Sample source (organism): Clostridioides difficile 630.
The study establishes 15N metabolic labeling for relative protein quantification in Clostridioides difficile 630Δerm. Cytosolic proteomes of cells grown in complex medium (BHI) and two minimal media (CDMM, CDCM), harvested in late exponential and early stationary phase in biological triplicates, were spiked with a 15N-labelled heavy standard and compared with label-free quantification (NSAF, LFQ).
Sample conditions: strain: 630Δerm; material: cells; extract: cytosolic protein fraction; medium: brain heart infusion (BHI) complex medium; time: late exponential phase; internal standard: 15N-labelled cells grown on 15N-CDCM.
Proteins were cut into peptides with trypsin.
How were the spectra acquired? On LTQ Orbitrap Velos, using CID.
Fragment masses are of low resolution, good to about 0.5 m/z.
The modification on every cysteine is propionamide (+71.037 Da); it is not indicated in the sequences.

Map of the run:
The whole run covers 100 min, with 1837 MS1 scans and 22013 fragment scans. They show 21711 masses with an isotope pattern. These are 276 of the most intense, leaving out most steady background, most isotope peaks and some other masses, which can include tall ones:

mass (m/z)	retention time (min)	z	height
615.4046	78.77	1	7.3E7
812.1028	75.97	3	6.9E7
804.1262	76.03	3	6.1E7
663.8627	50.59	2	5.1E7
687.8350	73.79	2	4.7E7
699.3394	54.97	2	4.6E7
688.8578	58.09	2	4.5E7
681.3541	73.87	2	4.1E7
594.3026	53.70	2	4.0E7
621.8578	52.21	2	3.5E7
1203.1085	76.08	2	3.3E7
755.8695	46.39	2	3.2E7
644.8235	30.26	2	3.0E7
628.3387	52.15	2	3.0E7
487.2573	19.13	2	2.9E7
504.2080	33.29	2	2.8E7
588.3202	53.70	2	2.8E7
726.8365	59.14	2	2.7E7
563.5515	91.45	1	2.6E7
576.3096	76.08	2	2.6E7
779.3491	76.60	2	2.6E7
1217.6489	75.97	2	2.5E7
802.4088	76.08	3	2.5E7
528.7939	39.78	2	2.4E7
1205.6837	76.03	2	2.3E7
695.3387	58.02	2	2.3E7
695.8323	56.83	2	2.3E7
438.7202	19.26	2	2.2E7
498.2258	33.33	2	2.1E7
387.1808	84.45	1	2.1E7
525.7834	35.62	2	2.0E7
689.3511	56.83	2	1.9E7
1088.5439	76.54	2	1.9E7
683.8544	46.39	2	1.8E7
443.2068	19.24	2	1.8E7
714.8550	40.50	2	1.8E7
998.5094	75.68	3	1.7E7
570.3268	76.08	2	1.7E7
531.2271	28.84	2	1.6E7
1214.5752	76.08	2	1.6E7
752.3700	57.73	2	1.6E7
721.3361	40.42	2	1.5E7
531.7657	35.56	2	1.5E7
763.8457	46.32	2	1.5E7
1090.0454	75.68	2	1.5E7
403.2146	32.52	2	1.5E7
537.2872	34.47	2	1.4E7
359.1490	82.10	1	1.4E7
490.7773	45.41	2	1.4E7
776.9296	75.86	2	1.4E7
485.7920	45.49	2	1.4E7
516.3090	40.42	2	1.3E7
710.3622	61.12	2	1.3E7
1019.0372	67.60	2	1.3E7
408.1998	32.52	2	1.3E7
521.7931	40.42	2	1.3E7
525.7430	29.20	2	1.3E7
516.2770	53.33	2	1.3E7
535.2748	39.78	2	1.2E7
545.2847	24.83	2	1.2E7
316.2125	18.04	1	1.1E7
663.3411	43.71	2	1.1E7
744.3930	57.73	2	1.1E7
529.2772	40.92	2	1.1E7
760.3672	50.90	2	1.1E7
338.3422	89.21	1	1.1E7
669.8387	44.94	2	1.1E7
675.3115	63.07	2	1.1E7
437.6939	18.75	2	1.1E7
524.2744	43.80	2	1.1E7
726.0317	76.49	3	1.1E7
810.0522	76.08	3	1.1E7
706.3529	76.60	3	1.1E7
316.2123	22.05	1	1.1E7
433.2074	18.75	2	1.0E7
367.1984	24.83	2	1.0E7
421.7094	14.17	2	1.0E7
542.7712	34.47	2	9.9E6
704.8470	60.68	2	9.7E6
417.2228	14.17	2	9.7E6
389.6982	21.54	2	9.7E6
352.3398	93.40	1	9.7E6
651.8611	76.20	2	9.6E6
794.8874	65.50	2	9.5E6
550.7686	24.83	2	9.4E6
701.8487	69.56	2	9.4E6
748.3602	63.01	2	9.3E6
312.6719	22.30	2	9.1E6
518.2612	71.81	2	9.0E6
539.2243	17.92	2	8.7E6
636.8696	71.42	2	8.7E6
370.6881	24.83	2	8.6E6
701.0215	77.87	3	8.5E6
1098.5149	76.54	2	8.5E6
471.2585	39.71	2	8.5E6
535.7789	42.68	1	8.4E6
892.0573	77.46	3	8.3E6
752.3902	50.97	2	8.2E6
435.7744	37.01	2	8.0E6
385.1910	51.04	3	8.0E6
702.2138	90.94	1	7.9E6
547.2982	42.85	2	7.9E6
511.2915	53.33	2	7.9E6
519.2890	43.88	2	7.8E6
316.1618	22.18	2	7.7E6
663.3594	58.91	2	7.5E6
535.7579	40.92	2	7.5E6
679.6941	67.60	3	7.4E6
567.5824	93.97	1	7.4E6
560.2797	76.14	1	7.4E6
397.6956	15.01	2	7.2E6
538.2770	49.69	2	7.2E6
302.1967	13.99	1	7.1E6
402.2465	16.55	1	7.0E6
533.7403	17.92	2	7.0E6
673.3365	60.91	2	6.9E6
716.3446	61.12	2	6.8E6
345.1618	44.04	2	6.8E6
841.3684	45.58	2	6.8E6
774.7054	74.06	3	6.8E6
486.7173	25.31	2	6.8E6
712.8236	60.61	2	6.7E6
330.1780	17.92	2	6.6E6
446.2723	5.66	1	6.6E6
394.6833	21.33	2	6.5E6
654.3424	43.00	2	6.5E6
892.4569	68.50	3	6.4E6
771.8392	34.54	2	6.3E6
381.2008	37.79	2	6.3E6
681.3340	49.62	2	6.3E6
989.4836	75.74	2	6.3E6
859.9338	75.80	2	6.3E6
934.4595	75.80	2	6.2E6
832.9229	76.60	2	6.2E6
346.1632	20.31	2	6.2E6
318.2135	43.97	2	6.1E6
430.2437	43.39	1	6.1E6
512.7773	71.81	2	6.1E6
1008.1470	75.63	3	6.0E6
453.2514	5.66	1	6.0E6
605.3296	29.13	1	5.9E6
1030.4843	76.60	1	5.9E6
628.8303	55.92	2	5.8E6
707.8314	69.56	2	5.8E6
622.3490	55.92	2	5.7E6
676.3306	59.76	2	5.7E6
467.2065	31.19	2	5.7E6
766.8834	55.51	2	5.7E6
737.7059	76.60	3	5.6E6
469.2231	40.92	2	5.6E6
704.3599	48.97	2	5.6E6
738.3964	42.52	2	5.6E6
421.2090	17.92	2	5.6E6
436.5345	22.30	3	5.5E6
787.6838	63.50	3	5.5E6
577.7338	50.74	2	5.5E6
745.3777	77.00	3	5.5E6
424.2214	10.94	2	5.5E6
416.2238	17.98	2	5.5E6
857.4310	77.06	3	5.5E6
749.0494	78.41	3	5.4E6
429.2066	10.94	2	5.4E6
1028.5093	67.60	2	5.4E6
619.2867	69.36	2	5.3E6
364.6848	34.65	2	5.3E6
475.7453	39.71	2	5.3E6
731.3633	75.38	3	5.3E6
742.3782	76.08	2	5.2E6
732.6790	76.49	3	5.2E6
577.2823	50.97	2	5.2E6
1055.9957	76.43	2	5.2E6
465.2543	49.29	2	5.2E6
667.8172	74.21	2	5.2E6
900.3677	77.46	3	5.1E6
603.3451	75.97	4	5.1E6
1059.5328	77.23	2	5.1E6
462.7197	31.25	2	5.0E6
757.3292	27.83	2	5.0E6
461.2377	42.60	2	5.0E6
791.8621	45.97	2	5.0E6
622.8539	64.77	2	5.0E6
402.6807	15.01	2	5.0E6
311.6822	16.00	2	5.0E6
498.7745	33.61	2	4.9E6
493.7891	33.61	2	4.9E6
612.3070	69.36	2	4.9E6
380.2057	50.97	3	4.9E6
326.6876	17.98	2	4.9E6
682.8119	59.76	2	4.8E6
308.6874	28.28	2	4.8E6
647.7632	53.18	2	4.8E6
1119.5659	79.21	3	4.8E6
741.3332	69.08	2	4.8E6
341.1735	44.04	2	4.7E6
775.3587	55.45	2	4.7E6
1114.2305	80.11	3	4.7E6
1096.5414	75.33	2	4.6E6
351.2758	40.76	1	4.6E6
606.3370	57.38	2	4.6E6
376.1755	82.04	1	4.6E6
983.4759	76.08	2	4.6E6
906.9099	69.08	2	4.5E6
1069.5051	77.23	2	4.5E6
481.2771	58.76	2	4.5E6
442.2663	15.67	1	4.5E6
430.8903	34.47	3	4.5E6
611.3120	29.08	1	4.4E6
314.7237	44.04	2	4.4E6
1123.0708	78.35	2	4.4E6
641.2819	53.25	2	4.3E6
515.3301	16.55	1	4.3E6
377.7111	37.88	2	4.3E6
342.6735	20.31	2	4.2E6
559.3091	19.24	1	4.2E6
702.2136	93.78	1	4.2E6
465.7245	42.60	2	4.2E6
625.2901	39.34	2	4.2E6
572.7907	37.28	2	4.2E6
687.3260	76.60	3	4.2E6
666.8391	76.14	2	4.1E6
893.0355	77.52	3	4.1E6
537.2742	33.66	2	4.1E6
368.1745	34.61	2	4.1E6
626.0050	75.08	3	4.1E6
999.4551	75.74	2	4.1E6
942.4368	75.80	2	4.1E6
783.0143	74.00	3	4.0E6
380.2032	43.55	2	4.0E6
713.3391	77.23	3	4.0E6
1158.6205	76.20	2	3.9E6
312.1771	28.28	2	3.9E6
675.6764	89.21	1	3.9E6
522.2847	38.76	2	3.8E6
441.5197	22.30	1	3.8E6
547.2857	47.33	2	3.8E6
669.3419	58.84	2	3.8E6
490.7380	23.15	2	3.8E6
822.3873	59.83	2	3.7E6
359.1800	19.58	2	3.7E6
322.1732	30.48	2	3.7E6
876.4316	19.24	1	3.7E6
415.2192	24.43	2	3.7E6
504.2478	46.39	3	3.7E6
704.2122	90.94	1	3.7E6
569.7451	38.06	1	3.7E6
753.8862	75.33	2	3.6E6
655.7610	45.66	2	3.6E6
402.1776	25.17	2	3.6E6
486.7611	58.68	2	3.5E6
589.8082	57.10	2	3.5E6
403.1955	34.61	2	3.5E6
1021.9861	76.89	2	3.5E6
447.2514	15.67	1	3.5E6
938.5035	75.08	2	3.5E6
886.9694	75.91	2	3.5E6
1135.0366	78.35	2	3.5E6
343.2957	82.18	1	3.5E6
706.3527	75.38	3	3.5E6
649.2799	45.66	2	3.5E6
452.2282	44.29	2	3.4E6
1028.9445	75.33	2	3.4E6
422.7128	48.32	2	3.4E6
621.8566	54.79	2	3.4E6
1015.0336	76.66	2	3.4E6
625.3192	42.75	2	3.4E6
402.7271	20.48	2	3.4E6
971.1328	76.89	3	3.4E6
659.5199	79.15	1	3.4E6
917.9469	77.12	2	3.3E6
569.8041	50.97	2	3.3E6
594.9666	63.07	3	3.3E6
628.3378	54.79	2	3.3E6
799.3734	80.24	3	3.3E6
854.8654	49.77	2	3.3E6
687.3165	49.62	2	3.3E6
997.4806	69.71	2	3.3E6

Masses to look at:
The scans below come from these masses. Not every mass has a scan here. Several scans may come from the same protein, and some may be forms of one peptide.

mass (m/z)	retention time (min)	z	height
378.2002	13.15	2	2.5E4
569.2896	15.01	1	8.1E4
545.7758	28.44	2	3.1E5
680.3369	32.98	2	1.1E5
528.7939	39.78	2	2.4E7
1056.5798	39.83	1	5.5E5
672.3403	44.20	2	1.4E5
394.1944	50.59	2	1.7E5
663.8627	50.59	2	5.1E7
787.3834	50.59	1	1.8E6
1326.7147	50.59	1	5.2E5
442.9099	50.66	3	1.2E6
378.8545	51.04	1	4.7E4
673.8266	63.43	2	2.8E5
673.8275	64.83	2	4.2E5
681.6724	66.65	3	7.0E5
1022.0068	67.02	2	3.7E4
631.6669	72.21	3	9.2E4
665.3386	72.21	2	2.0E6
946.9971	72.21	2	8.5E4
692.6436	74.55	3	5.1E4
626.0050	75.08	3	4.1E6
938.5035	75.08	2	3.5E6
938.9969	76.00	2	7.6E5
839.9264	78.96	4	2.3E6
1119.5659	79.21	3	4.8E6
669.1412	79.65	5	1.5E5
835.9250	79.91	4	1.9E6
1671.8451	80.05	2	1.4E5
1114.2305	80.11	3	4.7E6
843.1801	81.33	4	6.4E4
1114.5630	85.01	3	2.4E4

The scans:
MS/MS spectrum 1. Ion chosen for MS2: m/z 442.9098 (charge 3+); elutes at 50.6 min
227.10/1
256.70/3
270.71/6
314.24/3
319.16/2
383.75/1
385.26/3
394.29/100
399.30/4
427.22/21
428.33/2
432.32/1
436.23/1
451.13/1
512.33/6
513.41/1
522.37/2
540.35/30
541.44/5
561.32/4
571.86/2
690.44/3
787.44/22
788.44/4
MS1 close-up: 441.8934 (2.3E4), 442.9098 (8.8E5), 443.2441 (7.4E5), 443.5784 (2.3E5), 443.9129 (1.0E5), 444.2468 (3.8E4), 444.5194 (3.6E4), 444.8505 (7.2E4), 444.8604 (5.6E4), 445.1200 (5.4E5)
Suggested sequence: LAEIIPEEDAVK
Confidence in the match: 99%
Source protein: Pyruvate:ferredoxin oxidoreductase (pfo, Q183B6)
Marked peaks: y7++ at 394.29, b5+ at 540.35, y7+ at 787.44, b4+ at 427.22, b5++ at 270.71, y7+ 13C at 788.44, y5+ at 561.32, a4+ at 399.30, y7-H2O++ at 385.26, y6+ at 690.44, b3+ at 314.24, b5-H2O+ at 522.37, b4+ 13C at 428.33, y4+ at 432.32

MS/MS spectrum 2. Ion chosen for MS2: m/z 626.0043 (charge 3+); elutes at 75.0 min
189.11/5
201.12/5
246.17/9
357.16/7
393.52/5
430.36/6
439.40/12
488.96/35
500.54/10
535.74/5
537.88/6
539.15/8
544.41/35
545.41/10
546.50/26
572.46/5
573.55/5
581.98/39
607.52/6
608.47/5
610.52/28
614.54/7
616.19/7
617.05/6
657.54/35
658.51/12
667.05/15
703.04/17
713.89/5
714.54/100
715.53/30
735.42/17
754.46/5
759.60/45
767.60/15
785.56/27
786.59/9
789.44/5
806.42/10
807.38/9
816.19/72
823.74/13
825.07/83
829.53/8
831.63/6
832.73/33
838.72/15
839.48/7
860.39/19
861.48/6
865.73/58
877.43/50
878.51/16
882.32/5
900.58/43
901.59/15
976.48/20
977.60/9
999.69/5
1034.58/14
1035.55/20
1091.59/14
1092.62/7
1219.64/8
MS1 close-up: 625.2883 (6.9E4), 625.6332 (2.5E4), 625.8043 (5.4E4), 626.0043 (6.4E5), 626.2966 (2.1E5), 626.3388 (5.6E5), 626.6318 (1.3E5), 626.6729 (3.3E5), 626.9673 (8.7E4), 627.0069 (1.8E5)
Suggested sequence: IVNMNYAAVDAGINALVK
Confidence in the match: 99%
Source protein: Pyruvate:ferredoxin oxidoreductase (pfo, Q183B6)
Marked peaks: y7+ at 714.54, b16++ at 816.19, b17++ at 865.73, b8+ at 877.43, b15++ at 759.60, y9+ at 900.58, b11++ at 581.98, y5+ at 544.41, y6+ at 657.54, b9++ at 488.96, y16++ at 832.73, y7+ 13C at 715.53, b12++ at 610.52, y8+ at 785.56, b10++ at 546.50, b9+ at 976.48, b8-NH3+ at 860.39, b6+ at 735.42, b8+ 13C at 878.51, y9+ 13C at 901.59, b13++ at 667.05, b10+ at 1091.59, y6+ 13C at 658.51, b8++ at 439.40, b7+ at 806.42, y5+ 13C at 545.41, y10++ at 500.54, y2+ at 246.17, y8+ 13C at 786.59, b9+ 13C at 977.60, b12+ at 1219.64, b10+ 13C at 1092.62, y4+ at 430.36, b8-NH3+ 13C at 861.48, y17++ at 882.32, b5+ at 572.46, y10+ at 999.69, y11++ at 535.74, b7-NH3+ at 789.44, y8++ at 393.52

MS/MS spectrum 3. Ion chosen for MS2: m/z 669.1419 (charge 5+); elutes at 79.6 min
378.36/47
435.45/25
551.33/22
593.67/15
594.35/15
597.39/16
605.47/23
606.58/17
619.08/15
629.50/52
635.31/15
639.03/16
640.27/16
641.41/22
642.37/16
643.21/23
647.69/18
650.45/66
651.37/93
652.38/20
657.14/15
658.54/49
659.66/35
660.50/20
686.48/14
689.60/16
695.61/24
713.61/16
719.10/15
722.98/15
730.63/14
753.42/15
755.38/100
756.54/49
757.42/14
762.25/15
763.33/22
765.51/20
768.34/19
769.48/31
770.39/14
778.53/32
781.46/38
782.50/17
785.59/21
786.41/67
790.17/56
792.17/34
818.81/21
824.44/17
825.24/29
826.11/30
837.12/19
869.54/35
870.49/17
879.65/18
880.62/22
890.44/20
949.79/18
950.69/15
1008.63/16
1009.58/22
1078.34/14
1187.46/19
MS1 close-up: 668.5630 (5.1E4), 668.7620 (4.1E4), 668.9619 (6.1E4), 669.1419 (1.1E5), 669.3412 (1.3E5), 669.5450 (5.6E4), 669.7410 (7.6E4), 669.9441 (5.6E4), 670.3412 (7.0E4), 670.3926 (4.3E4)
Suggested sequence: ALVMKPIDTQLDTELDNWAFAVNPDEVAPK at M+1
Confidence in the match: 85%
Source protein: Pyruvate:ferredoxin oxidoreductase (pfo, Q183B6)
Marked peaks: y7+ at 755.38, y12++ at 629.50, y7+ 13C at 756.54, y6+ at 658.54, y7++ at 378.36, y8+ at 869.54, b14++ at 778.53, y6-NH3+ at 641.41, b21++ at 1187.46, y15++ at 837.12, b17++ at 949.79, y8+ 13C at 870.49, y18++ at 1008.63, b7+ at 753.42, b19++ at 1078.34

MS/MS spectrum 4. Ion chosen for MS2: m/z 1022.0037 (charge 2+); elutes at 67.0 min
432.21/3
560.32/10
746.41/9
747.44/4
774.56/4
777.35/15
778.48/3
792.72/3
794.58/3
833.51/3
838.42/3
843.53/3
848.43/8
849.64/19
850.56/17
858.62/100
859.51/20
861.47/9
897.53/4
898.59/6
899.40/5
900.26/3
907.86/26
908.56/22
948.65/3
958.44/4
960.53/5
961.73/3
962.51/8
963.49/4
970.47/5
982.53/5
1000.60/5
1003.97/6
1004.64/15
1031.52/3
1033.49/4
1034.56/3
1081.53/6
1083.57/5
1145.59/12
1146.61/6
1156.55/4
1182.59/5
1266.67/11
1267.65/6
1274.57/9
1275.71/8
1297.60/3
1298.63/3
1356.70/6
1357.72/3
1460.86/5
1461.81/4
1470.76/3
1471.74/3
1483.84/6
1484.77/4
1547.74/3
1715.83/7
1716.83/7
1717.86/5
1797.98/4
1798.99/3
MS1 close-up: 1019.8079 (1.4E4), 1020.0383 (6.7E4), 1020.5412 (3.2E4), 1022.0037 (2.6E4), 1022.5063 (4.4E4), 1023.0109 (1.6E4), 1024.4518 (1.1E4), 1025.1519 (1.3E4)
Suggested sequence: VEVPASWENAVDADKGEVK
Confidence in the match: 99%
Source protein: Pyruvate:ferredoxin oxidoreductase (pfo, Q183B6)
Marked peaks: y16++ at 858.62, y17++ at 907.86, y16-H2O++ at 849.64, y11+ at 1145.59, y5+ at 560.32, y7+ at 746.41, y8+ at 861.47, y12+ at 1274.57, y12+ 13C at 1275.71, y16+ 13C at 1716.83, y16+ at 1715.83, y11+ 13C at 1146.61, y9+ at 960.53, b10+ at 1083.57, b11+ at 1182.59, y14++ at 774.56, y7+ 13C at 747.44, y14+ at 1547.74, y9+ 13C at 961.73, y4+ at 432.21, y10+ at 1031.52, b12+ at 1297.60

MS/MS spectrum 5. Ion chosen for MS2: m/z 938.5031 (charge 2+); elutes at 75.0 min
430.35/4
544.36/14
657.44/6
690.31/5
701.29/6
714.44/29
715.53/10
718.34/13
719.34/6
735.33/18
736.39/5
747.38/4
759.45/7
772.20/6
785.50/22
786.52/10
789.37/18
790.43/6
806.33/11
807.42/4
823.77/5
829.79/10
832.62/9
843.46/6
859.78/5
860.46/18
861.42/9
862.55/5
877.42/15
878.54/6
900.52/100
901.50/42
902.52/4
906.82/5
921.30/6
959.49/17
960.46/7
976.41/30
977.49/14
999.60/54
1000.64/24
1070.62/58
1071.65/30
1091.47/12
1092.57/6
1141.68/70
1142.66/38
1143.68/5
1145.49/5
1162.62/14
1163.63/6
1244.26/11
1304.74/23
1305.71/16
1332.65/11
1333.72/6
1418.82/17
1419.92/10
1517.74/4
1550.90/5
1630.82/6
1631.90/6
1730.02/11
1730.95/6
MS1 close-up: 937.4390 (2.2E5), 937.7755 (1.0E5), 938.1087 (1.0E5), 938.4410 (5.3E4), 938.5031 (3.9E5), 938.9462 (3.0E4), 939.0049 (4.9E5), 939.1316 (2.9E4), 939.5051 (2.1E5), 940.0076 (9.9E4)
The same neutral mass as scan 2, in a different charge state and at about the same time. Shared peaks include that scan's y4+, y5+, y6+, y7+, y8+, y9+, y10+ and y16++.
Suggested sequence: IVNMNYAAVDAGINALVK
Confidence in the match: 99%
Source protein: Pyruvate:ferredoxin oxidoreductase (pfo, Q183B6)
Marked peaks: y9+ at 900.52, y12+ at 1141.68, y11+ at 1070.62, y10+ at 999.60, y9+ 13C at 901.50, y12+ 13C at 1142.66, b9+ at 976.41, y11+ 13C at 1071.65, y7+ at 714.44, y10+ 13C at 1000.64, y13+ at 1304.74, y8+ at 785.50, b7-NH3+ at 789.37, b6+ at 735.33, b8-NH3+ at 860.46, y14+ at 1418.82, b9-NH3+ at 959.49, y13+ 13C at 1305.71, b8+ at 877.42, b9+ 13C at 977.49, y5+ at 544.36, b11+ at 1162.62, b6-NH3+ at 718.34, b10+ at 1091.47, b7+ at 806.33, b13+ at 1332.65, b17+ at 1730.02, y14+ 13C at 1419.92, y7+ 13C at 715.53, y8+ 13C at 786.52, y16++ at 832.62, b8-NH3+ 13C at 861.42, b9-NH3+ 13C at 960.46, b13+ 13C at 1333.72, b17+ 13C at 1730.95, b8+ 13C at 878.54, b7-NH3+ 13C at 790.43, b11+ 13C at 1163.63, y6+ at 657.44, b16+ 13C at 1631.90, b10+ 13C at 1092.57, b16+ at 1630.82, b6-NH3+ 13C at 719.34, b11-NH3+ at 1145.49, b6+ 13C at 736.39, b15+ at 1517.74, y4+ at 430.35, b7+ 13C at 807.42

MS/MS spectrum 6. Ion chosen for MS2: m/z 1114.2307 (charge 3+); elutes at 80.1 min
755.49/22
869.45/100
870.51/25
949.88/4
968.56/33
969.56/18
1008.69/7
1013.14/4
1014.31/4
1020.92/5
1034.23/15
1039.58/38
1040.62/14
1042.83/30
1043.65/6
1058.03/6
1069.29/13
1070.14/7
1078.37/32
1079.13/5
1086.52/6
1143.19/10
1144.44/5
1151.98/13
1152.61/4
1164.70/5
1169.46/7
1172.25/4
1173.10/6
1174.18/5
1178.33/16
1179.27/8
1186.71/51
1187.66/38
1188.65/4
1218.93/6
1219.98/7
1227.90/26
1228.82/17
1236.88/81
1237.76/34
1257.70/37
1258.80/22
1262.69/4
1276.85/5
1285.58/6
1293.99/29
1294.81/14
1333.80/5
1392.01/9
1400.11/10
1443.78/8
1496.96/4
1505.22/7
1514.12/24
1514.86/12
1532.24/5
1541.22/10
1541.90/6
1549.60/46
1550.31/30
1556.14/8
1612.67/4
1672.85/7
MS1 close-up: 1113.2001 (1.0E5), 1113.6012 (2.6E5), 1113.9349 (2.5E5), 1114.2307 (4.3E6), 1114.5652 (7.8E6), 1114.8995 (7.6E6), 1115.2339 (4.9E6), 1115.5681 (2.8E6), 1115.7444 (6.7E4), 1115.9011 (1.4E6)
Suggested sequence: ALVMKPIDTQLDTELDNWAFAVNPDEVAPK
Confidence in the match: 99%
Source protein: Pyruvate:ferredoxin oxidoreductase (pfo, Q183B6)
Marked peaks: y8+ at 869.45, b22++ at 1236.88, y11+ or y21++ at 1186.71, b28++ at 1549.60, y10+ at 1039.58, y12+ at 1257.70, y9+ at 968.56, b19++ at 1078.37, b18++ at 1042.83, b23++ at 1293.99, b22-H2O++ at 1227.90, y8+ 13C at 870.51, b27++ at 1514.12, y7+ at 755.49, y12+ 13C at 1258.80, b21-H2O++ or y21-NH3++ at 1178.33, y10+ 13C at 1040.62, b19-H2O++ at 1069.29, b20++ at 1151.98, y25++ or b25++ at 1400.11, y13+ at 1443.78, y18++ at 1008.69, y15+ at 1672.85

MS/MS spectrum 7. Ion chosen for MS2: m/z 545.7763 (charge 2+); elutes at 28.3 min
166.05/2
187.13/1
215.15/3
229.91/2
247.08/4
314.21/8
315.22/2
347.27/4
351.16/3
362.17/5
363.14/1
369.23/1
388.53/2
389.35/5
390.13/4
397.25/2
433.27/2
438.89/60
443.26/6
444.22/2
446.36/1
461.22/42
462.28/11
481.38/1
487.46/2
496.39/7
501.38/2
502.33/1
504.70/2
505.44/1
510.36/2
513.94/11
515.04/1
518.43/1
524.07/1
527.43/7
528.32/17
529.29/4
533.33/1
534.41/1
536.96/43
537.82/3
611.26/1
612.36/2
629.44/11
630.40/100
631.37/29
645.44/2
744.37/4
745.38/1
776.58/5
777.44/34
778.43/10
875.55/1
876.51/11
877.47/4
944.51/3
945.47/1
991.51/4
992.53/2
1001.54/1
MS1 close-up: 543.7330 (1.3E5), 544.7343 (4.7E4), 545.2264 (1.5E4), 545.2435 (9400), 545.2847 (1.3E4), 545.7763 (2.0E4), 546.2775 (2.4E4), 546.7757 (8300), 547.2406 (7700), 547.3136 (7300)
Suggested sequence: VDVM[Oxidation]PAN[Deamidated]TVK
Confidence in the match: 99%
Source protein: Pyruvate:ferredoxin oxidoreductase (pfo, Q183B6)
Marked peaks: y6+ at 630.40, y8++ at 438.89, parent-H2O++ at 536.96, b4+ at 461.22, y7+ at 777.44, y6+ 13C at 631.37, b6+ at 629.44, y8+ at 876.51, y4+ at 462.28, y7+ 13C at 778.43, b3+ at 314.21, y9++ at 496.39, b4-H2O+ at 443.26, y7++ at 389.35, y8+ 13C at 877.47, y9+ at 991.51, b7+ at 744.37, y3+ at 347.27, b2+ at 215.15, b9+ at 944.51, a4+ at 433.27, b4-H2O+ 13C at 444.22, y9+ 13C at 992.53, b9+ 13C at 945.47, b7+ 13C at 745.38

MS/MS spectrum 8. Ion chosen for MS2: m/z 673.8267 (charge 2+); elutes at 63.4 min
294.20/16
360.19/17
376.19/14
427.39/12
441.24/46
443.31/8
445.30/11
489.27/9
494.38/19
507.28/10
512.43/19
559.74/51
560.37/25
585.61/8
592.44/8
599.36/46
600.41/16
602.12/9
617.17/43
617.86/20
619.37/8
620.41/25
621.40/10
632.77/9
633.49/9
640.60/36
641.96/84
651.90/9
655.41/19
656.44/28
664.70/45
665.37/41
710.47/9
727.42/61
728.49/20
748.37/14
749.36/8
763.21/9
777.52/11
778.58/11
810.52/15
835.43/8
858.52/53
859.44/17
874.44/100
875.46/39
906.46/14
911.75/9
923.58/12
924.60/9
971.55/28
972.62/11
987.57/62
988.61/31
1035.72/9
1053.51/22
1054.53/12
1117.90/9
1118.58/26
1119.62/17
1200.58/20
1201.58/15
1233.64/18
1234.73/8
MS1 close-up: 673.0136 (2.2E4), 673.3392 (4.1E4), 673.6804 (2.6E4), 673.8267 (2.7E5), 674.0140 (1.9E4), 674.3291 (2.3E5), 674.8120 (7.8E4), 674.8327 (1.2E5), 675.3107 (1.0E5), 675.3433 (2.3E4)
Suggested sequence: IN[Deamidated]M[Oxidation]IMQSAFFK
Confidence in the match: 65%
Alternatives: IN[Deamidated]MIM[Oxidation]QSAFFK (confidence 35%)
Same sequence; the site is what is uncertain.
Source protein: Pyruvate:ferredoxin oxidoreductase (pfo, Q183B6)
Marked peaks (first sequence): y6+ at 727.42, y7+ at 858.52, y9++ at 559.74, y5+ at 599.36, y3+ at 441.24, parent-H2O++ at 664.70, y10++ at 617.17, y8+ at 971.55, y9+ at 1118.58, b5+ at 620.41, b9+ at 1053.51, b10+ at 1200.58, y6+ 13C at 728.49, y4-H2O+ at 494.38, y4+ at 512.43, y10+ at 1233.64, y7+ 13C at 859.44, y9+ 13C at 1119.62, y5+ 13C at 600.41, y2+ at 294.20, b10+ 13C at 1201.58, b6+ at 748.37, b3+ at 376.19, b8+ at 906.46, b9+ 13C at 1054.53, y8+ 13C at 972.62, b5+ 13C at 621.40, b4+ at 489.27, b6+ 13C at 749.36, b7+ at 835.43, a5+ at 592.44, y10+ 13C at 1234.73

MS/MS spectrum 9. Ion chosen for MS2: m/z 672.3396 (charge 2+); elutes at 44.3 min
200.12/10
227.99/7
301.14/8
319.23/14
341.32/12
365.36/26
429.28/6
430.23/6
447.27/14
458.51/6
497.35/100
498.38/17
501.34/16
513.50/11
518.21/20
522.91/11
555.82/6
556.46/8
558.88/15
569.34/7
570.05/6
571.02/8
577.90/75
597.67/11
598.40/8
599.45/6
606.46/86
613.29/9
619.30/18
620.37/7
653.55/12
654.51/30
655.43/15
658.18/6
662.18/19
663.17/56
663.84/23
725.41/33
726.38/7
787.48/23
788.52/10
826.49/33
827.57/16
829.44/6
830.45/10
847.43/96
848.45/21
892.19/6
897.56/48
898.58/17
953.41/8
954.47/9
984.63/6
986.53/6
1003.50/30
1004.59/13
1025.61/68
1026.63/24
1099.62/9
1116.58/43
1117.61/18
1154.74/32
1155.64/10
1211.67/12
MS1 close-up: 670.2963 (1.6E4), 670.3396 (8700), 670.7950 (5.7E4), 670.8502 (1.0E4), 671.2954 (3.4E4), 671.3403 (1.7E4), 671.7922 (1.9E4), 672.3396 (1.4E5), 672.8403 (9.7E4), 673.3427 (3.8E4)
Suggested sequence: NILRPMTAQEGN
Confidence in the match: 99%
Source protein: Pyruvate:ferredoxin oxidoreductase (pfo, Q183B6)
Marked peaks: b4+ at 497.35, y8+ at 847.43, b11++ or y11-H2O++ at 606.46, b10++ at 577.90, b9+ at 1025.61, parent-H2O++ at 663.17, b8+ at 897.56, y10+ at 1116.58, b7+ at 826.49, b6+ at 725.41, b10+ at 1154.74, y9+ at 1003.50, b9+ 13C at 1026.63, y8+ 13C at 848.45, y5+ at 518.21, y10+ 13C at 1117.61, y6+ at 619.30, b4+ 13C at 498.38, b8+ 13C at 898.58, b7+ 13C at 827.57, y10++ at 558.88, y3+ at 319.23, y4+ at 447.27, y9+ 13C at 1004.59, b3+ at 341.32, b11+ at 1211.67, b9++ at 513.50, b10+ 13C at 1155.64, a2+ at 200.12, y3-H2O+ at 301.14, y6+ 13C at 620.37, b6+ 13C at 726.38, y4-H2O+ at 429.28, y9-NH3+ at 986.53, y8-H2O+ at 829.44

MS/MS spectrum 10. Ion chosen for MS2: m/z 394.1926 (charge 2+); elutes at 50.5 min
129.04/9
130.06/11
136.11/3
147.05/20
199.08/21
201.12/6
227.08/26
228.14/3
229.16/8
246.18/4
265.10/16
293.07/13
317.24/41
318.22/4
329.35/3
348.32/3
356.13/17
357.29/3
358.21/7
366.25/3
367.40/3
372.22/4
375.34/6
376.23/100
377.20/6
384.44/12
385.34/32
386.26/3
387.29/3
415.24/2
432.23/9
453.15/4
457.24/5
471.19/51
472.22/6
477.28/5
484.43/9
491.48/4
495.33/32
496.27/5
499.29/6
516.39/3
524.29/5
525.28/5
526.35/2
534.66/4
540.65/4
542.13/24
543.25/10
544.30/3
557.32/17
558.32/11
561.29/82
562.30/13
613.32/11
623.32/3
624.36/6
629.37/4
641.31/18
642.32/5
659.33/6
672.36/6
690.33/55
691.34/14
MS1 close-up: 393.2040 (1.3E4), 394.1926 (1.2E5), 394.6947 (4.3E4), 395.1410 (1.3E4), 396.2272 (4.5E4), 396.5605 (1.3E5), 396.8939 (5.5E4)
Compared with scan 1, this peptide measures about 539.34 Da lighter. The peaks in common include scan 1's y4+, y5+ and y6+.
Suggested sequence: PEEDAVK
Confidence in the match: 90%
Source protein: Pyruvate:ferredoxin oxidoreductase (pfo, Q183B6)
Marked peaks: y5+ at 561.29, y6+ at 690.33, b4+ at 471.19, y3+ at 317.24, parent-H2O++ at 385.34, b2+ at 227.08, b5+ at 542.13, a2+ at 199.08, y1+ at 147.05, b6+ at 641.31, b3+ at 356.13, y6+ 13C at 691.34, y5+ 13C at 562.30, a6+ at 613.32, y1-NH3+ at 130.06, y4+ at 432.23, y1-H2O+ at 129.04, y2-NH3+ at 229.16, y6-H2O+ at 672.36, b4+ 13C at 472.22, b6+ 13C at 642.32, b5-H2O+ at 524.29, y2+ at 246.18, b4-H2O+ at 453.15, b6-H2O+ at 623.32, b3+ 13C at 357.29, y4-NH3+ at 415.24

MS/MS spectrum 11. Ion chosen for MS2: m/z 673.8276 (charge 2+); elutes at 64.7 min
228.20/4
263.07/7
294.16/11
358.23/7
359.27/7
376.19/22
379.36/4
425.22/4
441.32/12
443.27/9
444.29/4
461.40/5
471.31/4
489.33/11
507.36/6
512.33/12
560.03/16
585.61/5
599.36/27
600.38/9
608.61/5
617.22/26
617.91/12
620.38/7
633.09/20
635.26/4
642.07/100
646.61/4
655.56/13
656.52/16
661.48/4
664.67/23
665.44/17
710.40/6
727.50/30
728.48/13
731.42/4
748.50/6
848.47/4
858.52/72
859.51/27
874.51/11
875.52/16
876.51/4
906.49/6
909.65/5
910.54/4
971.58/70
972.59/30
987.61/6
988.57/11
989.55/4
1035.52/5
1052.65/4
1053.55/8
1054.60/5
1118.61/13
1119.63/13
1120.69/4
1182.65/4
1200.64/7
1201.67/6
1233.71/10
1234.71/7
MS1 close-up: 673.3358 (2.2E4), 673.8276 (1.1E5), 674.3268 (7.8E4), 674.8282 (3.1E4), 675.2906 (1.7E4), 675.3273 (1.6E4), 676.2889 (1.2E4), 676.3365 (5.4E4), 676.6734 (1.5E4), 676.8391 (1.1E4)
Suggested sequence: IN[Deamidated]M[Oxidation]IMQSAFFK
Confidence in the match: 98%
Source protein: Pyruvate:ferredoxin oxidoreductase (pfo, Q183B6)
Marked peaks: y7+ at 858.52, y8+ at 971.58, y6+ at 727.50, y8+ 13C at 972.59, y7+ 13C at 859.51, y5+ at 599.36, b3+ at 376.19, y9++ at 560.03, y6+ 13C at 728.48, y9+ at 1118.61, y3+ at 441.32, y4+ at 512.33, y2+ at 294.16, b4+ at 489.33, y10+ at 1233.71, y5+ 13C at 600.38, b9+ at 1053.55, b3-H2O+ at 358.23, y10+ 13C at 1234.71, b5+ at 620.38, b10+ at 1200.64, b6+ at 748.50, b8+ at 906.49, b10+ 13C at 1201.67, y6-NH3+ at 710.40, b9-H2O+ at 1035.52, b9+ 13C at 1054.60, a4+ at 461.40, b4-H2O+ at 471.31, b10-H2O+ at 1182.65, b6-NH3+ at 731.42

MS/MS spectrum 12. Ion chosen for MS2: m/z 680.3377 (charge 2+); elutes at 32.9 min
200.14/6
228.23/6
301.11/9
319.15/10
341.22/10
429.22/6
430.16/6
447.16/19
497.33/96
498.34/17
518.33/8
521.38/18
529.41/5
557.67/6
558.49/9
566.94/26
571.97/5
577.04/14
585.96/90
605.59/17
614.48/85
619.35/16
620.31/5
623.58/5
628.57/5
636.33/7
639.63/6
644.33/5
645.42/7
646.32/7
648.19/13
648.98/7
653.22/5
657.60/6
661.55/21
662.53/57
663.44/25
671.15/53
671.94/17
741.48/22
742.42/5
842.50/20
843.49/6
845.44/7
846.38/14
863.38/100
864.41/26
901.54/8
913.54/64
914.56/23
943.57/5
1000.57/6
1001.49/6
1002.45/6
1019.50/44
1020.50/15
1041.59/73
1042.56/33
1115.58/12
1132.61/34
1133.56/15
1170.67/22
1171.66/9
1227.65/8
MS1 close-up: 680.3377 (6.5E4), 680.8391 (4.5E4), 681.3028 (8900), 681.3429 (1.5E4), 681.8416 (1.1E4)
Compared with scan 9, the neutral mass is about 16.00 Da heavier. The peaks in common include that scan's b3+, b4+, y3+, y4+, y5+ and y6+. Moved by the same mass, divided by the ion's charge: that scan's b6+ to 741.48, b7+ to 842.50, b8+ to 913.54, b9+ to 1041.59, b9++ to 521.38.
Suggested sequence: NILRPM[Oxidation]TAQEGN
Confidence in the match: 99%
Source protein: Pyruvate:ferredoxin oxidoreductase (pfo, Q183B6)
Marked peaks: y8+ at 863.38, b4+ at 497.33, b10++ at 585.96, b11++ or y11-H2O++ at 614.48, b9+ at 1041.59, b8+ at 913.54, parent-H2O++ at 671.15, y9+ at 1019.50, y10+ at 1132.61, b9+ 13C at 1042.56, y8+ 13C at 864.41, y10++ at 566.94, b8+ 13C at 914.56, b10+ at 1170.67, b6+ at 741.48, b7+ at 842.50, y4+ at 447.16, b9++ at 521.38, b4+ 13C at 498.34, y6+ at 619.35, y9+ 13C at 1020.50, y10+ 13C at 1133.56, y8-NH3+ at 846.38, y10-NH3+ at 1115.58, b3+ at 341.22, y3+ at 319.15, b10+ 13C at 1171.66, y3-H2O+ at 301.11, y5+ at 518.33, y8-H2O+ at 845.44, y9-H2O+ at 1001.49, y4-NH3+ at 430.16, a2+ at 200.14, y4-H2O+ at 429.22, b2+ at 228.23, b7+ 13C at 843.49, b6+ 13C at 742.42, y6+ 13C at 620.31, y11++ at 623.58

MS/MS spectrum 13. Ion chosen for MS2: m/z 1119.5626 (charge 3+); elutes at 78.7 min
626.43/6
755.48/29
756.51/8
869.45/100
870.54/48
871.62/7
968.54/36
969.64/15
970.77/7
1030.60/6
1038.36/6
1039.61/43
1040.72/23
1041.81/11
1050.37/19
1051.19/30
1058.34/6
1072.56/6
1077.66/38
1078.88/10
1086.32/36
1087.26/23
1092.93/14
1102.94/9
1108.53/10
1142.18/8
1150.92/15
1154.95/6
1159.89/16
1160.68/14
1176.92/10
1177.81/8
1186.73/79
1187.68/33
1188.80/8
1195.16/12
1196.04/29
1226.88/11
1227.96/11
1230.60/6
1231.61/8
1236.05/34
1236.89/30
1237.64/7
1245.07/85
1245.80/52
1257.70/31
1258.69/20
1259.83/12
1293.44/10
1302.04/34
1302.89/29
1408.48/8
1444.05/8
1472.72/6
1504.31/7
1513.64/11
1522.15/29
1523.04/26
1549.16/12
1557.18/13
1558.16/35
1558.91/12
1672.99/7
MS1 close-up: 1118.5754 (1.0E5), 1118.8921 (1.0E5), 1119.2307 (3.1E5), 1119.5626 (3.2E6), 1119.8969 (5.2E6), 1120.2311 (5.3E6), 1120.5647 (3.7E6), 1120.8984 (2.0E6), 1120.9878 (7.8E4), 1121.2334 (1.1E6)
Compared with scan 6, this peptide measures about 16.00 Da heavier. Recurring here: scan 6's y7+, y8+, y9+, y10+, y12+ and y15+. Shifted by that mass, divided by the ion's charge: that scan's b19++ to 1086.32, b20++ to 1159.89, b22++ to 1245.07, b23++ to 1302.04, b27++ to 1522.15.
Suggested sequence: ALVM[Oxidation]KPIDTQLDTELDNWAFAVNPDEVAPK
Confidence in the match: 90%
Source protein: Pyruvate:ferredoxin oxidoreductase (pfo, Q183B6)
Marked peaks: y8+ at 869.45, b22++ at 1245.07, y11+ or y21++ at 1186.73, y8+ 13C at 870.54, y10+ at 1039.61, y9+ at 968.54, b19++ at 1086.32, b23++ at 1302.04, y12+ at 1257.70, y7+ at 755.48, b27++ at 1522.15, y10+ 13C at 1040.72, y12+ 13C at 1258.69, b20++ at 1159.89, y9+ 13C at 969.64, b28++ at 1557.18, b21++ at 1195.16, b11+ at 1226.88, b11+ 13C at 1227.96, y7+ 13C at 756.51, y15+ at 1672.99, y28+++ at 1058.34

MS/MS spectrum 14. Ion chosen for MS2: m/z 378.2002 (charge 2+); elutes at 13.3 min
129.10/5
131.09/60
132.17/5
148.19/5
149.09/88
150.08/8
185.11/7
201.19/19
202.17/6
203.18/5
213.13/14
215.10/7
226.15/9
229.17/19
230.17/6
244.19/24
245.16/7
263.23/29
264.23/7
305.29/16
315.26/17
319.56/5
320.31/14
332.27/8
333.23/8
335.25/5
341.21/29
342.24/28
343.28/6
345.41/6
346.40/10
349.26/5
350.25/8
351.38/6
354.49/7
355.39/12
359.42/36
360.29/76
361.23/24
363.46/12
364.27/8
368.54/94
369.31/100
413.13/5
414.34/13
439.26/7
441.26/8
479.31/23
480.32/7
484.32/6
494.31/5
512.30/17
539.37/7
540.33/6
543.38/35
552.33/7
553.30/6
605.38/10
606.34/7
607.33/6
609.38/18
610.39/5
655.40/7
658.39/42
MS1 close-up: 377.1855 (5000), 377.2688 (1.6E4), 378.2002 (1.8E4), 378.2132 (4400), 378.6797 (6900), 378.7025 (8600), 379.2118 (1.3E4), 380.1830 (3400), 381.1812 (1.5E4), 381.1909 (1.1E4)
Suggested sequence: PDEVAPK
Confidence in the match: 99%
Source protein: Pyruvate:ferredoxin oxidoreductase (pfo, Q183B6)
Marked peaks: parent-H2O++ at 369.31, y6+ at 658.39, y5+ at 543.38, b3+ at 342.24, y2+ at 244.19, b6+ at 609.38, y3+ at 315.26, b5+ at 512.30, b2+ at 213.13, y4+ at 414.34, y2-H2O+ at 226.15, b4+ at 441.26, a2+ at 185.11, a5+ at 484.32, b6+ 13C at 610.39, b5-H2O+ at 494.31

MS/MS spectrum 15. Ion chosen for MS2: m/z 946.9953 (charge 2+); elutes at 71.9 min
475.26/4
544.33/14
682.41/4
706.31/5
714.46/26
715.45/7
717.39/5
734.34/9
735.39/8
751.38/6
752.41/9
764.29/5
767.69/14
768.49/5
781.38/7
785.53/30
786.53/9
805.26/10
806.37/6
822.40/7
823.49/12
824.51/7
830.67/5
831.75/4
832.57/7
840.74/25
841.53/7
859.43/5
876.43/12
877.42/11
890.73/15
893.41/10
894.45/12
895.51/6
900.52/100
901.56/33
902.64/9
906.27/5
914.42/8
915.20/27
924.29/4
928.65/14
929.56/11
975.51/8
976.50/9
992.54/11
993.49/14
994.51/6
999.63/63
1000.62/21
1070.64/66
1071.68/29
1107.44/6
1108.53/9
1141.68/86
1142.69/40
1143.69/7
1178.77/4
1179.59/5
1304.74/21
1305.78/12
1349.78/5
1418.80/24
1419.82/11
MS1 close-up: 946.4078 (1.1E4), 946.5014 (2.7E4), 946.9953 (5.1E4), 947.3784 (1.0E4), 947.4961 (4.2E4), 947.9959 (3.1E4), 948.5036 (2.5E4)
Against scan 5, the neutral mass is about 16.98 Da heavier. Shared peaks include that scan's y7+, y8+, y9+, y10+, y11+, y12+, y13+ and y14+. Moved by the same mass: that scan's b6+ to 752.41, b7+ to 823.49, b8+ to 894.45, b9+ to 993.49, b10+ to 1108.53.
Suggested sequence: IVN[Deamidated]M[Oxidation]NYAAVDAGINALVK
Confidence in the match: 90%
Alternatives: IVNM[Oxidation]N[Deamidated]YAAVDAGINALVK (confidence 10%)
Same sequence; the site is what is uncertain.
Source protein: Pyruvate:ferredoxin oxidoreductase (pfo, Q183B6)
Marked peaks (first sequence): y9+ at 900.52, y12+ at 1141.68, y11+ at 1070.64, y10+ at 999.63, y12+ 13C at 1142.69, y9+ 13C at 901.56, y8+ at 785.53, y11+ 13C at 1071.68, y7+ at 714.46, y14+ at 1418.80, y10+ 13C at 1000.62, y13+ at 1304.74, y17++ at 890.73, y5+ at 544.33, b9+ at 993.49, b8+ at 894.45, b8-H2O+ at 876.43, y13+ 13C at 1305.78, b7+ at 823.49, y14+ 13C at 1419.82, b10+ at 1108.53, b6-H2O+ at 734.34, b6+ at 752.41, b9-NH3+ at 976.50, y8+ 13C at 786.53, b9-H2O+ at 975.51, y7+ 13C at 715.45, b7+ 13C at 824.51, b8+ 13C at 895.51, b9+ 13C at 994.51, b13+ at 1349.78, b11+ at 1179.59, b4+ at 475.26

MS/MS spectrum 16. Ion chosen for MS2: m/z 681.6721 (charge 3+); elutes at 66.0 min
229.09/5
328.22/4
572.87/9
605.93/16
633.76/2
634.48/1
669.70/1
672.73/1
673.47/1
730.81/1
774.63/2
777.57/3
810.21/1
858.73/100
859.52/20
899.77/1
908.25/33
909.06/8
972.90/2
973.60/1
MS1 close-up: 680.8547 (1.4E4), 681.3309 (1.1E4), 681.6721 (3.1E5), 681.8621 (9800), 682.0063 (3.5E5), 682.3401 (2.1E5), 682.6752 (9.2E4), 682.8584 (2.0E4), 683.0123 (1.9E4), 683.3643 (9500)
Suggested sequence: VEVPASWENAVDADKGEVK
Confidence in the match: 90%
Source protein: Pyruvate:ferredoxin oxidoreductase (pfo, Q183B6)
Marked peaks: y16++ at 858.73, y17++ at 908.25, y17+++ at 605.93, y16+++ at 572.87, b2+ at 229.09, b3+ at 328.22

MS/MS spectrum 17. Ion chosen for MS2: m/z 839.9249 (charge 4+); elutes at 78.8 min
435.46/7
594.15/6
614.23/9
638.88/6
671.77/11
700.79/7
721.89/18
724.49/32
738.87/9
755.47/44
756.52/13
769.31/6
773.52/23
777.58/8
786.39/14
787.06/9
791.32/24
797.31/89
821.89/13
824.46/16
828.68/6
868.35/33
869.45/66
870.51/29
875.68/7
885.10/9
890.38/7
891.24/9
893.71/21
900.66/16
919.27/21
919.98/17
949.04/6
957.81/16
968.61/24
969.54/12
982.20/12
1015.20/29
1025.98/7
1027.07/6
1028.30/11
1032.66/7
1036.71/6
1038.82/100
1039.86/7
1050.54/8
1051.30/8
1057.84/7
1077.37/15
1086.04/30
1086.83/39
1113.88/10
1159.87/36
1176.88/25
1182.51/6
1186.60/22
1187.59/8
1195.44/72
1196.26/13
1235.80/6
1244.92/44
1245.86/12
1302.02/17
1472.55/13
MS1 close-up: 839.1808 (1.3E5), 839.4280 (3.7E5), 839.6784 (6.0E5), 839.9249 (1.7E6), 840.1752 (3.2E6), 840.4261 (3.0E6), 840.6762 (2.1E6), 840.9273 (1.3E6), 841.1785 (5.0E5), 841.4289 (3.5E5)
The same neutral mass as scan 13, at another charge and at about the same time. Shared peaks include scan 13's b19++, b20++, b21++, b22++, b23++, y7+, y8+ and y9+.
Suggested sequence: ALVM[Oxidation]KPIDTQLDTELDNWAFAVNPDEVAPK
Confidence in the match: 99%
Source protein: Pyruvate:ferredoxin oxidoreductase (pfo, Q183B6)
Marked peaks: b21++ at 1195.44, y8+ at 869.45, y7+ at 755.47, b22++ at 1244.92, b20++ at 1159.87, b19++ at 1086.04, y8+ 13C at 870.51, y9+ at 968.61, y11+ or y21++ at 1186.60, y16++ at 893.71, b13++ at 721.89, b23++ at 1302.02, b16++ at 900.66, b17++ or y17++ at 957.81, b14++ at 786.39, y7+ 13C at 756.52, b26++ at 1472.55, y9+ 13C at 969.54, b12++ at 671.77, b11++ at 614.23, b18++ at 1050.54, y8++ at 435.46, b22-H2O++ at 1235.80, b7+ at 769.31, y11++ at 594.15

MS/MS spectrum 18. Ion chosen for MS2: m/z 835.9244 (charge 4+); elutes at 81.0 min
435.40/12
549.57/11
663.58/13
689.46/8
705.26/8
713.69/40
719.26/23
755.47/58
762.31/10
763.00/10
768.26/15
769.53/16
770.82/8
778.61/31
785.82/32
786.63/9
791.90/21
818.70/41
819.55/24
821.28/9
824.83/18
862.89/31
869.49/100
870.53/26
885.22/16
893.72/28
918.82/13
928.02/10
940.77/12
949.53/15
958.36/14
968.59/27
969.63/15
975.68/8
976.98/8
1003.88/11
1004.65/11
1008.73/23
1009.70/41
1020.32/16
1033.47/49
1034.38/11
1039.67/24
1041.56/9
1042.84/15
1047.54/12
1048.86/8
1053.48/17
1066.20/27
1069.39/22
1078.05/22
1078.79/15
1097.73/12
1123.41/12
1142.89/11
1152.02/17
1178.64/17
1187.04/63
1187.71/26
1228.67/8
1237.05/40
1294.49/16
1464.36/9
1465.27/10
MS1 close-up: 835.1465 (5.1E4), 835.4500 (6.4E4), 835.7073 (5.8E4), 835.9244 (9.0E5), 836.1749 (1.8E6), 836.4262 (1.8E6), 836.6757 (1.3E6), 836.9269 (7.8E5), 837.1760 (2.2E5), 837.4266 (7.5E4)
Same neutral mass as scan 6, at another charge. The peaks in common include scan 6's b18++, b19++, y7+, y8+, y9+, y10+ and y18++.
Suggested sequence: ALVMKPIDTQLDTELDNWAFAVNPDEVAPK
Confidence in the match: 99%
Source protein: Pyruvate:ferredoxin oxidoreductase (pfo, Q183B6)
Marked peaks: y8+ at 869.49, b21++ or y21++ at 1187.04, y7+ at 755.47, y22++ or b22++ at 1237.05, b14++ at 778.61, y16++ at 893.72, y19++ at 1066.20, y9+ at 968.59, y8+ 13C at 870.53, y10+ at 1039.67, y18++ at 1008.73, b19++ at 1078.05, b18++ at 1042.84, y17++ at 958.36, b12++ at 663.58, b10+ at 1097.73, b17-H2O++ at 940.77, b10++ at 549.57

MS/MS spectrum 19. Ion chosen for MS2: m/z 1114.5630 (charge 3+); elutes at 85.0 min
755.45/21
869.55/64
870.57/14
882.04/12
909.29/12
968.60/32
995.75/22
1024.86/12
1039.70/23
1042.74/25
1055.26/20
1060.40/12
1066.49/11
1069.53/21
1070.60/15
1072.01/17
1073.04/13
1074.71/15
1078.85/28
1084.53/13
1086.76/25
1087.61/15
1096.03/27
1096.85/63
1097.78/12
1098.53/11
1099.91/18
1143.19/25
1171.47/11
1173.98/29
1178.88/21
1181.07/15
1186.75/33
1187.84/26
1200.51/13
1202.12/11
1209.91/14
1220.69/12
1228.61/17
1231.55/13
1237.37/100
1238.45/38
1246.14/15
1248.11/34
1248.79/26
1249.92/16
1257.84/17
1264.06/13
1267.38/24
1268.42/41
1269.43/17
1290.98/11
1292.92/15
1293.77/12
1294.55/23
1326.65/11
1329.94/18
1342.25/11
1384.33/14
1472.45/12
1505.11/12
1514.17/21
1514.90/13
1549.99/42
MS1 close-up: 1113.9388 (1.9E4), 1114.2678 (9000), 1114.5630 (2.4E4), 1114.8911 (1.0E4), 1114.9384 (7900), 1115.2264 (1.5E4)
Suggested sequence: ALVMKPIDTQLDTELDNWAFAVNPDEVAPK at M+1
Confidence in the match: 30%
Alternatives: ALVMKPIDTQLDTELDN[Deamidated]WAFAVNPDEVAPK (confidence 20%); ALVMKPIDTQ[Deamidated]LDTELDNWAFAVNPDEVAPK (confidence 15%)
Source protein: Pyruvate:ferredoxin oxidoreductase (pfo, Q183B6), if the peptide is right
Marked peaks (first sequence): y22++ at 1237.37, y8+ at 869.55, y11+ at 1186.75, y9+ at 968.60, y11+ 13C at 1187.84, b18++ at 1042.74, y10+ at 1039.70, y7+ at 755.45, y12+ at 1257.84, y8+ 13C at 870.57, b24++ or y24-H2O++ at 1342.25

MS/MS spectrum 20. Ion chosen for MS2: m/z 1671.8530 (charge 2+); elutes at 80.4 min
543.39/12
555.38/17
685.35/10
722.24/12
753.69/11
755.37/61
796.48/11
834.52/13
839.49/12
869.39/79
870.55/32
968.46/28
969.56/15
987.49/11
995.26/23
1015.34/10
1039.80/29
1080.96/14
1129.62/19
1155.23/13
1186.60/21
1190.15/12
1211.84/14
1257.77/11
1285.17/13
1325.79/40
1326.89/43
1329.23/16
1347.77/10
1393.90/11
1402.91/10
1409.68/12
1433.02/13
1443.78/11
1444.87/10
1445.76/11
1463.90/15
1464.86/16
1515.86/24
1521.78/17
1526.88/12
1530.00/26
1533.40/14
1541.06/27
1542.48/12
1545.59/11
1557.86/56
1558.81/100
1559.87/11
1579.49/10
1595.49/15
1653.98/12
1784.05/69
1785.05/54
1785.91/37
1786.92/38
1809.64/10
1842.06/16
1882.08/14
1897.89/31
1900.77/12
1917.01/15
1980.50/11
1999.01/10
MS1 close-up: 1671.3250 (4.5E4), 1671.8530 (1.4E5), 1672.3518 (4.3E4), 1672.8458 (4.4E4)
Suggested sequence: ALVMKPIDTQLDTELDNWAFAVNPDEVAPK at M+2
Confidence in the match: 85%
Alternatives: ALVMKPIDTQ[Deamidated]LDTELDNWAFAVNPDEVAPK at M+1 (confidence 10%)
The extra dalton could be deamidation or an isotope peak.
Source protein: Pyruvate:ferredoxin oxidoreductase (pfo, Q183B6)
Marked peaks (first sequence): y8+ at 869.39, b16+ at 1784.05, y7+ at 755.37, y14+ at 1557.86, b16+ 13C at 1785.05, b12+ at 1325.79, y16+ 13C at 1786.92, y16+ at 1785.91, y8+ 13C at 870.55, b17+ at 1897.89, y10+ at 1039.80, y9+ at 968.46, y11+ at 1186.60, y26++ at 1463.90, b13-NH3+ at 1409.68, y5+ or b5+ at 543.39, b7+ at 753.69, y12+ at 1257.77, y13+ at 1443.78, y18-NH3+ at 1999.01, y13+ 13C at 1444.87

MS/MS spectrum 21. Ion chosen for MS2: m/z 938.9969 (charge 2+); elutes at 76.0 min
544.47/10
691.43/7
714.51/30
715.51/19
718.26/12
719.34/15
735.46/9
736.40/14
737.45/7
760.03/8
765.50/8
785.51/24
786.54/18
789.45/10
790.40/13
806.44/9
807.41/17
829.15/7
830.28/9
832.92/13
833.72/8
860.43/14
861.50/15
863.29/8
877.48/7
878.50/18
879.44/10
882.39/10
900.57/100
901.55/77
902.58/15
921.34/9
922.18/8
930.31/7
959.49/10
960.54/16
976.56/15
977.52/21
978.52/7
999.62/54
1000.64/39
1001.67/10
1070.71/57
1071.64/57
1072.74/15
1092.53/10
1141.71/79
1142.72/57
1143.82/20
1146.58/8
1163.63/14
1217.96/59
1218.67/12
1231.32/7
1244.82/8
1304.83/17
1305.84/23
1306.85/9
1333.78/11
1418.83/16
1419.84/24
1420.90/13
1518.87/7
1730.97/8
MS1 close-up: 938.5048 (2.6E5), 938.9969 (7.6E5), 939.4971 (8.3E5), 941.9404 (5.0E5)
Relative to scan 5, this peptide measures about 0.99 Da heavier. Shared peaks include scan 5's y8+, y9+, y10+, y11+, y12+, y13+, y14+ and y16++.
Suggested sequence: IVN[Deamidated]MNYAAVDAGINALVK
Confidence in the match: 65%
Alternatives: IVNMN[Deamidated]YAAVDAGINALVK (confidence 30%)
Same sequence; the site is what is uncertain.
Source protein: Pyruvate:ferredoxin oxidoreductase (pfo, Q183B6)
Marked peaks (first sequence): y9+ at 900.57, y12+ at 1141.71, y12+ 13C at 1142.72, y11+ at 1070.71, y10+ at 999.62, y10+ 13C at 1000.64, y7+ at 714.51, y8+ at 785.51, b9+ at 977.52, b8+ at 878.50, y13+ at 1304.83, b7+ at 807.41, y14+ at 1418.83, b9-NH3+ at 960.54, b8-NH3+ at 861.50, b6-NH3+ at 719.34, b8-H2O+ at 860.43, b11+ at 1163.63, b6+ at 736.40, b7-NH3+ at 790.40, y16++ at 832.92, b13+ at 1333.78, b10+ at 1092.53, y5+ at 544.47, b9-H2O+ at 959.49, b8+ 13C at 879.44, b7-H2O+ at 789.45, b17+ at 1730.97, b11-NH3+ at 1146.58, b6+ 13C at 737.45, parent-H2O++ at 930.31, b15+ at 1518.87, b9+ 13C at 978.52

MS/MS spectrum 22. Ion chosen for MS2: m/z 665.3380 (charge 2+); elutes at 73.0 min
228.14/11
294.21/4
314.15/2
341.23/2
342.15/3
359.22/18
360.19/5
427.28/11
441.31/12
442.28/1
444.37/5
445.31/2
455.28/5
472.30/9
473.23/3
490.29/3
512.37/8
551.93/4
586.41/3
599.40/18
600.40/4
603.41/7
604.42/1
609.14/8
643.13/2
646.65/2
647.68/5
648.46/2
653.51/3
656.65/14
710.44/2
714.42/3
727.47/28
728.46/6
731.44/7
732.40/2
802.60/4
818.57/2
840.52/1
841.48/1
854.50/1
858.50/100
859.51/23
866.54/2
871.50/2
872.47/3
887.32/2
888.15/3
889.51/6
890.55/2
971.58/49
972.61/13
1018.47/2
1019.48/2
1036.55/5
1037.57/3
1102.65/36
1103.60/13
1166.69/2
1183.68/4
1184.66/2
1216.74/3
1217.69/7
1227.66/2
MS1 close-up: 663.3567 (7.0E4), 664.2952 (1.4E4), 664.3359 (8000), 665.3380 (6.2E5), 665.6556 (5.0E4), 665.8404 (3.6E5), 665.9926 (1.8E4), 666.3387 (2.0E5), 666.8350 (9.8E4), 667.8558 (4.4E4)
Against scan 11, the neutral mass is about 16.98 Da lighter. Recurring here: that scan's y2+, y3+, y4+, y5+, y6+, y7+ and y8+. Shifted by that mass: that scan's b3+ to 359.22, b4+ to 472.30, b5+ to 603.41, b6+ to 731.44, b8+ to 889.51.
Suggested sequence: INMIMQSAFFK
Confidence in the match: 99%
Source protein: Pyruvate:ferredoxin oxidoreductase (pfo, Q183B6)
Marked peaks: y7+ at 858.50, y8+ at 971.58, y9+ at 1102.65, y6+ at 727.47, y7+ 13C at 859.51, b3+ at 359.22, y5+ at 599.40, parent-H2O++ at 656.65, y9+ 13C at 1103.60, y8+ 13C at 972.61, y3+ at 441.31, b2+ at 228.14, b4+ at 472.30, y4+ at 512.37, b5+ at 603.41, b6+ at 731.44, y6+ 13C at 728.46, b8+ at 889.51, a4+ at 444.37, b4-NH3+ at 455.28, b3+ 13C at 360.19, b9+ at 1036.55, b10+ at 1183.68, y9++ at 551.93, y2+ at 294.21, y5+ 13C at 600.40, b4+ 13C at 473.23, b9+ 13C at 1037.57, b8-NH3+ at 872.47, y10+ at 1216.74, b6-NH3+ at 714.42, b3-NH3+ at 342.15, b5-NH3+ at 586.41, b7+ at 818.57, b10+ 13C at 1184.66, b9-NH3+ at 1019.48, b3-H2O+ at 341.23, y6-NH3+ at 710.44, b8+ 13C at 890.55, b8-H2O+ at 871.50, b6+ 13C at 732.40, y7-H2O+ at 840.52, y3+ 13C at 442.28, b5+ 13C at 604.42

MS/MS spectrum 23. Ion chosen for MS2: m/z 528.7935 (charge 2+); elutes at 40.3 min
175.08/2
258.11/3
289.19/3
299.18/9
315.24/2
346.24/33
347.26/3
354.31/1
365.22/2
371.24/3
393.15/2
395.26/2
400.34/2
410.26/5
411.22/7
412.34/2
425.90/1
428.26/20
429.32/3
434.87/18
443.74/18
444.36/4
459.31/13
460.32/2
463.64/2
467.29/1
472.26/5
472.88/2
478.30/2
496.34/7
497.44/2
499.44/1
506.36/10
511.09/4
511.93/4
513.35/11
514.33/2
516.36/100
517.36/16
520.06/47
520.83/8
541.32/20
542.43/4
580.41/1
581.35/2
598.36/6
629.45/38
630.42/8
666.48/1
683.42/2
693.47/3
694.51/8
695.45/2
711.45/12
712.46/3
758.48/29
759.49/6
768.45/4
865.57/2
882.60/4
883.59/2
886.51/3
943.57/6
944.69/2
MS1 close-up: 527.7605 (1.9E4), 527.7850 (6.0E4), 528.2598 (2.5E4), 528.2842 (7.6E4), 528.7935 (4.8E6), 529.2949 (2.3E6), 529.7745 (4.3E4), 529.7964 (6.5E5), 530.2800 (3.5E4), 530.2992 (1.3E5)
Suggested sequence: LGQEIGLGNR
Confidence in the match: 99%
Source protein: Pyruvate:ferredoxin oxidoreductase (pfo, Q183B6)
Marked peaks: y5+ at 516.36, parent-H2O++ at 520.06, y6+ at 629.45, y3+ at 346.24, y7+ at 758.48, b4+ at 428.26, b5+ at 541.32, y8-H2O++ at 434.87, y8++ at 443.74, y5+ 13C at 517.36, y4+ at 459.31, b7+ at 711.45, a5+ at 513.35, b3+ at 299.18, y6+ 13C at 630.42, b7-NH3+ at 694.51, b4-NH3+ at 411.22, b6+ at 598.36, y7+ 13C at 759.49, y9+ at 943.57, b4-H2O+ at 410.26, y9++ at 472.26, b5+ 13C at 542.43, b9+ at 882.60, b8+ at 768.45, y2+ at 289.19, b7-H2O+ at 693.47, b7+ 13C at 712.46, b4+ 13C at 429.32, y8+ at 886.51, y6++ at 315.24, y9+ 13C at 944.69, a4+ at 400.34, b9-NH3+ at 865.57, b6-NH3+ at 581.35, a7+ at 683.42, b9+ 13C at 883.59, y4+ 13C at 460.32, b7-NH3+ 13C at 695.45, b4-NH3+ 13C at 412.34

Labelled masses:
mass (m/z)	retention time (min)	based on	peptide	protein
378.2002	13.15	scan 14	PDEVAPK	pfo
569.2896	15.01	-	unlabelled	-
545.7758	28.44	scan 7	VDVM[Oxidation]PAN[Deamidated]TVK	pfo
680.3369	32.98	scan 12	NILRPM[Oxidation]TAQEGN	pfo
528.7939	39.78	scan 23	LGQEIGLGNR	pfo
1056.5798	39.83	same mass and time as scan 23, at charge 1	LGQEIGLGNR	pfo
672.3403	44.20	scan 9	NILRPMTAQEGN	pfo
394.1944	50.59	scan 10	PEEDAVK	pfo
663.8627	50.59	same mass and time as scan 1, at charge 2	LAEIIPEEDAVK	pfo
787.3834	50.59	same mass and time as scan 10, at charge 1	PEEDAVK	pfo
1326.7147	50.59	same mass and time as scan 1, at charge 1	LAEIIPEEDAVK	pfo
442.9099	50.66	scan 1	LAEIIPEEDAVK	pfo
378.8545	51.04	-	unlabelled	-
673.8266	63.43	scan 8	IN[Deamidated]M[Oxidation]IMQSAFFK (site uncertain)	pfo
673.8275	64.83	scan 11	IN[Deamidated]M[Oxidation]IMQSAFFK	pfo
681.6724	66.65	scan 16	VEVPASWENAVDADKGEVK	pfo
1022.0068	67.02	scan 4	VEVPASWENAVDADKGEVK	pfo
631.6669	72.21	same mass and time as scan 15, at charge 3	IVN[Deamidated]M[Oxidation]NYAAVDAGINALVK (site uncertain)	pfo
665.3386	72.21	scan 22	INMIMQSAFFK	pfo
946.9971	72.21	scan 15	IVN[Deamidated]M[Oxidation]NYAAVDAGINALVK (site uncertain)	pfo
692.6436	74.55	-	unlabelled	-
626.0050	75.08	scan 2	IVNMNYAAVDAGINALVK	pfo
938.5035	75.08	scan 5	IVNMNYAAVDAGINALVK	pfo
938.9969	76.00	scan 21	IVN[Deamidated]MNYAAVDAGINALVK (site uncertain)	pfo
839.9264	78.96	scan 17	ALVM[Oxidation]KPIDTQLDTELDNWAFAVNPDEVAPK	pfo
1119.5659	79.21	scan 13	ALVM[Oxidation]KPIDTQLDTELDNWAFAVNPDEVAPK	pfo
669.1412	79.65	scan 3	ALVMKPIDTQLDTELDNWAFAVNPDEVAPK at M+1	pfo
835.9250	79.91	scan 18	ALVMKPIDTQLDTELDNWAFAVNPDEVAPK	pfo
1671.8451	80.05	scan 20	ALVMKPIDTQLDTELDNWAFAVNPDEVAPK at M+2	pfo
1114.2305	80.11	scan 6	ALVMKPIDTQLDTELDNWAFAVNPDEVAPK	pfo
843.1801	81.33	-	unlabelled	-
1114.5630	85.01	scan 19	ALVMKPIDTQLDTELDNWAFAVNPDEVAPK at M+1 (only a guess)	pfo, if the peptide is right

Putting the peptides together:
- Scans 1, 2, 3, 4, 5, 6, 7, 8, 9, 10, 11, 12, 13, 14, 15, 16, 17, 18, 20, 21, 22 and 23: 10 peptides of Pyruvate:ferredoxin oxidoreductase (pfo, Q183B6). These scans cover residues 547-579, 596-632, 639-650 and 761-800 of its 1179 residues. Scan 19 may belong here too.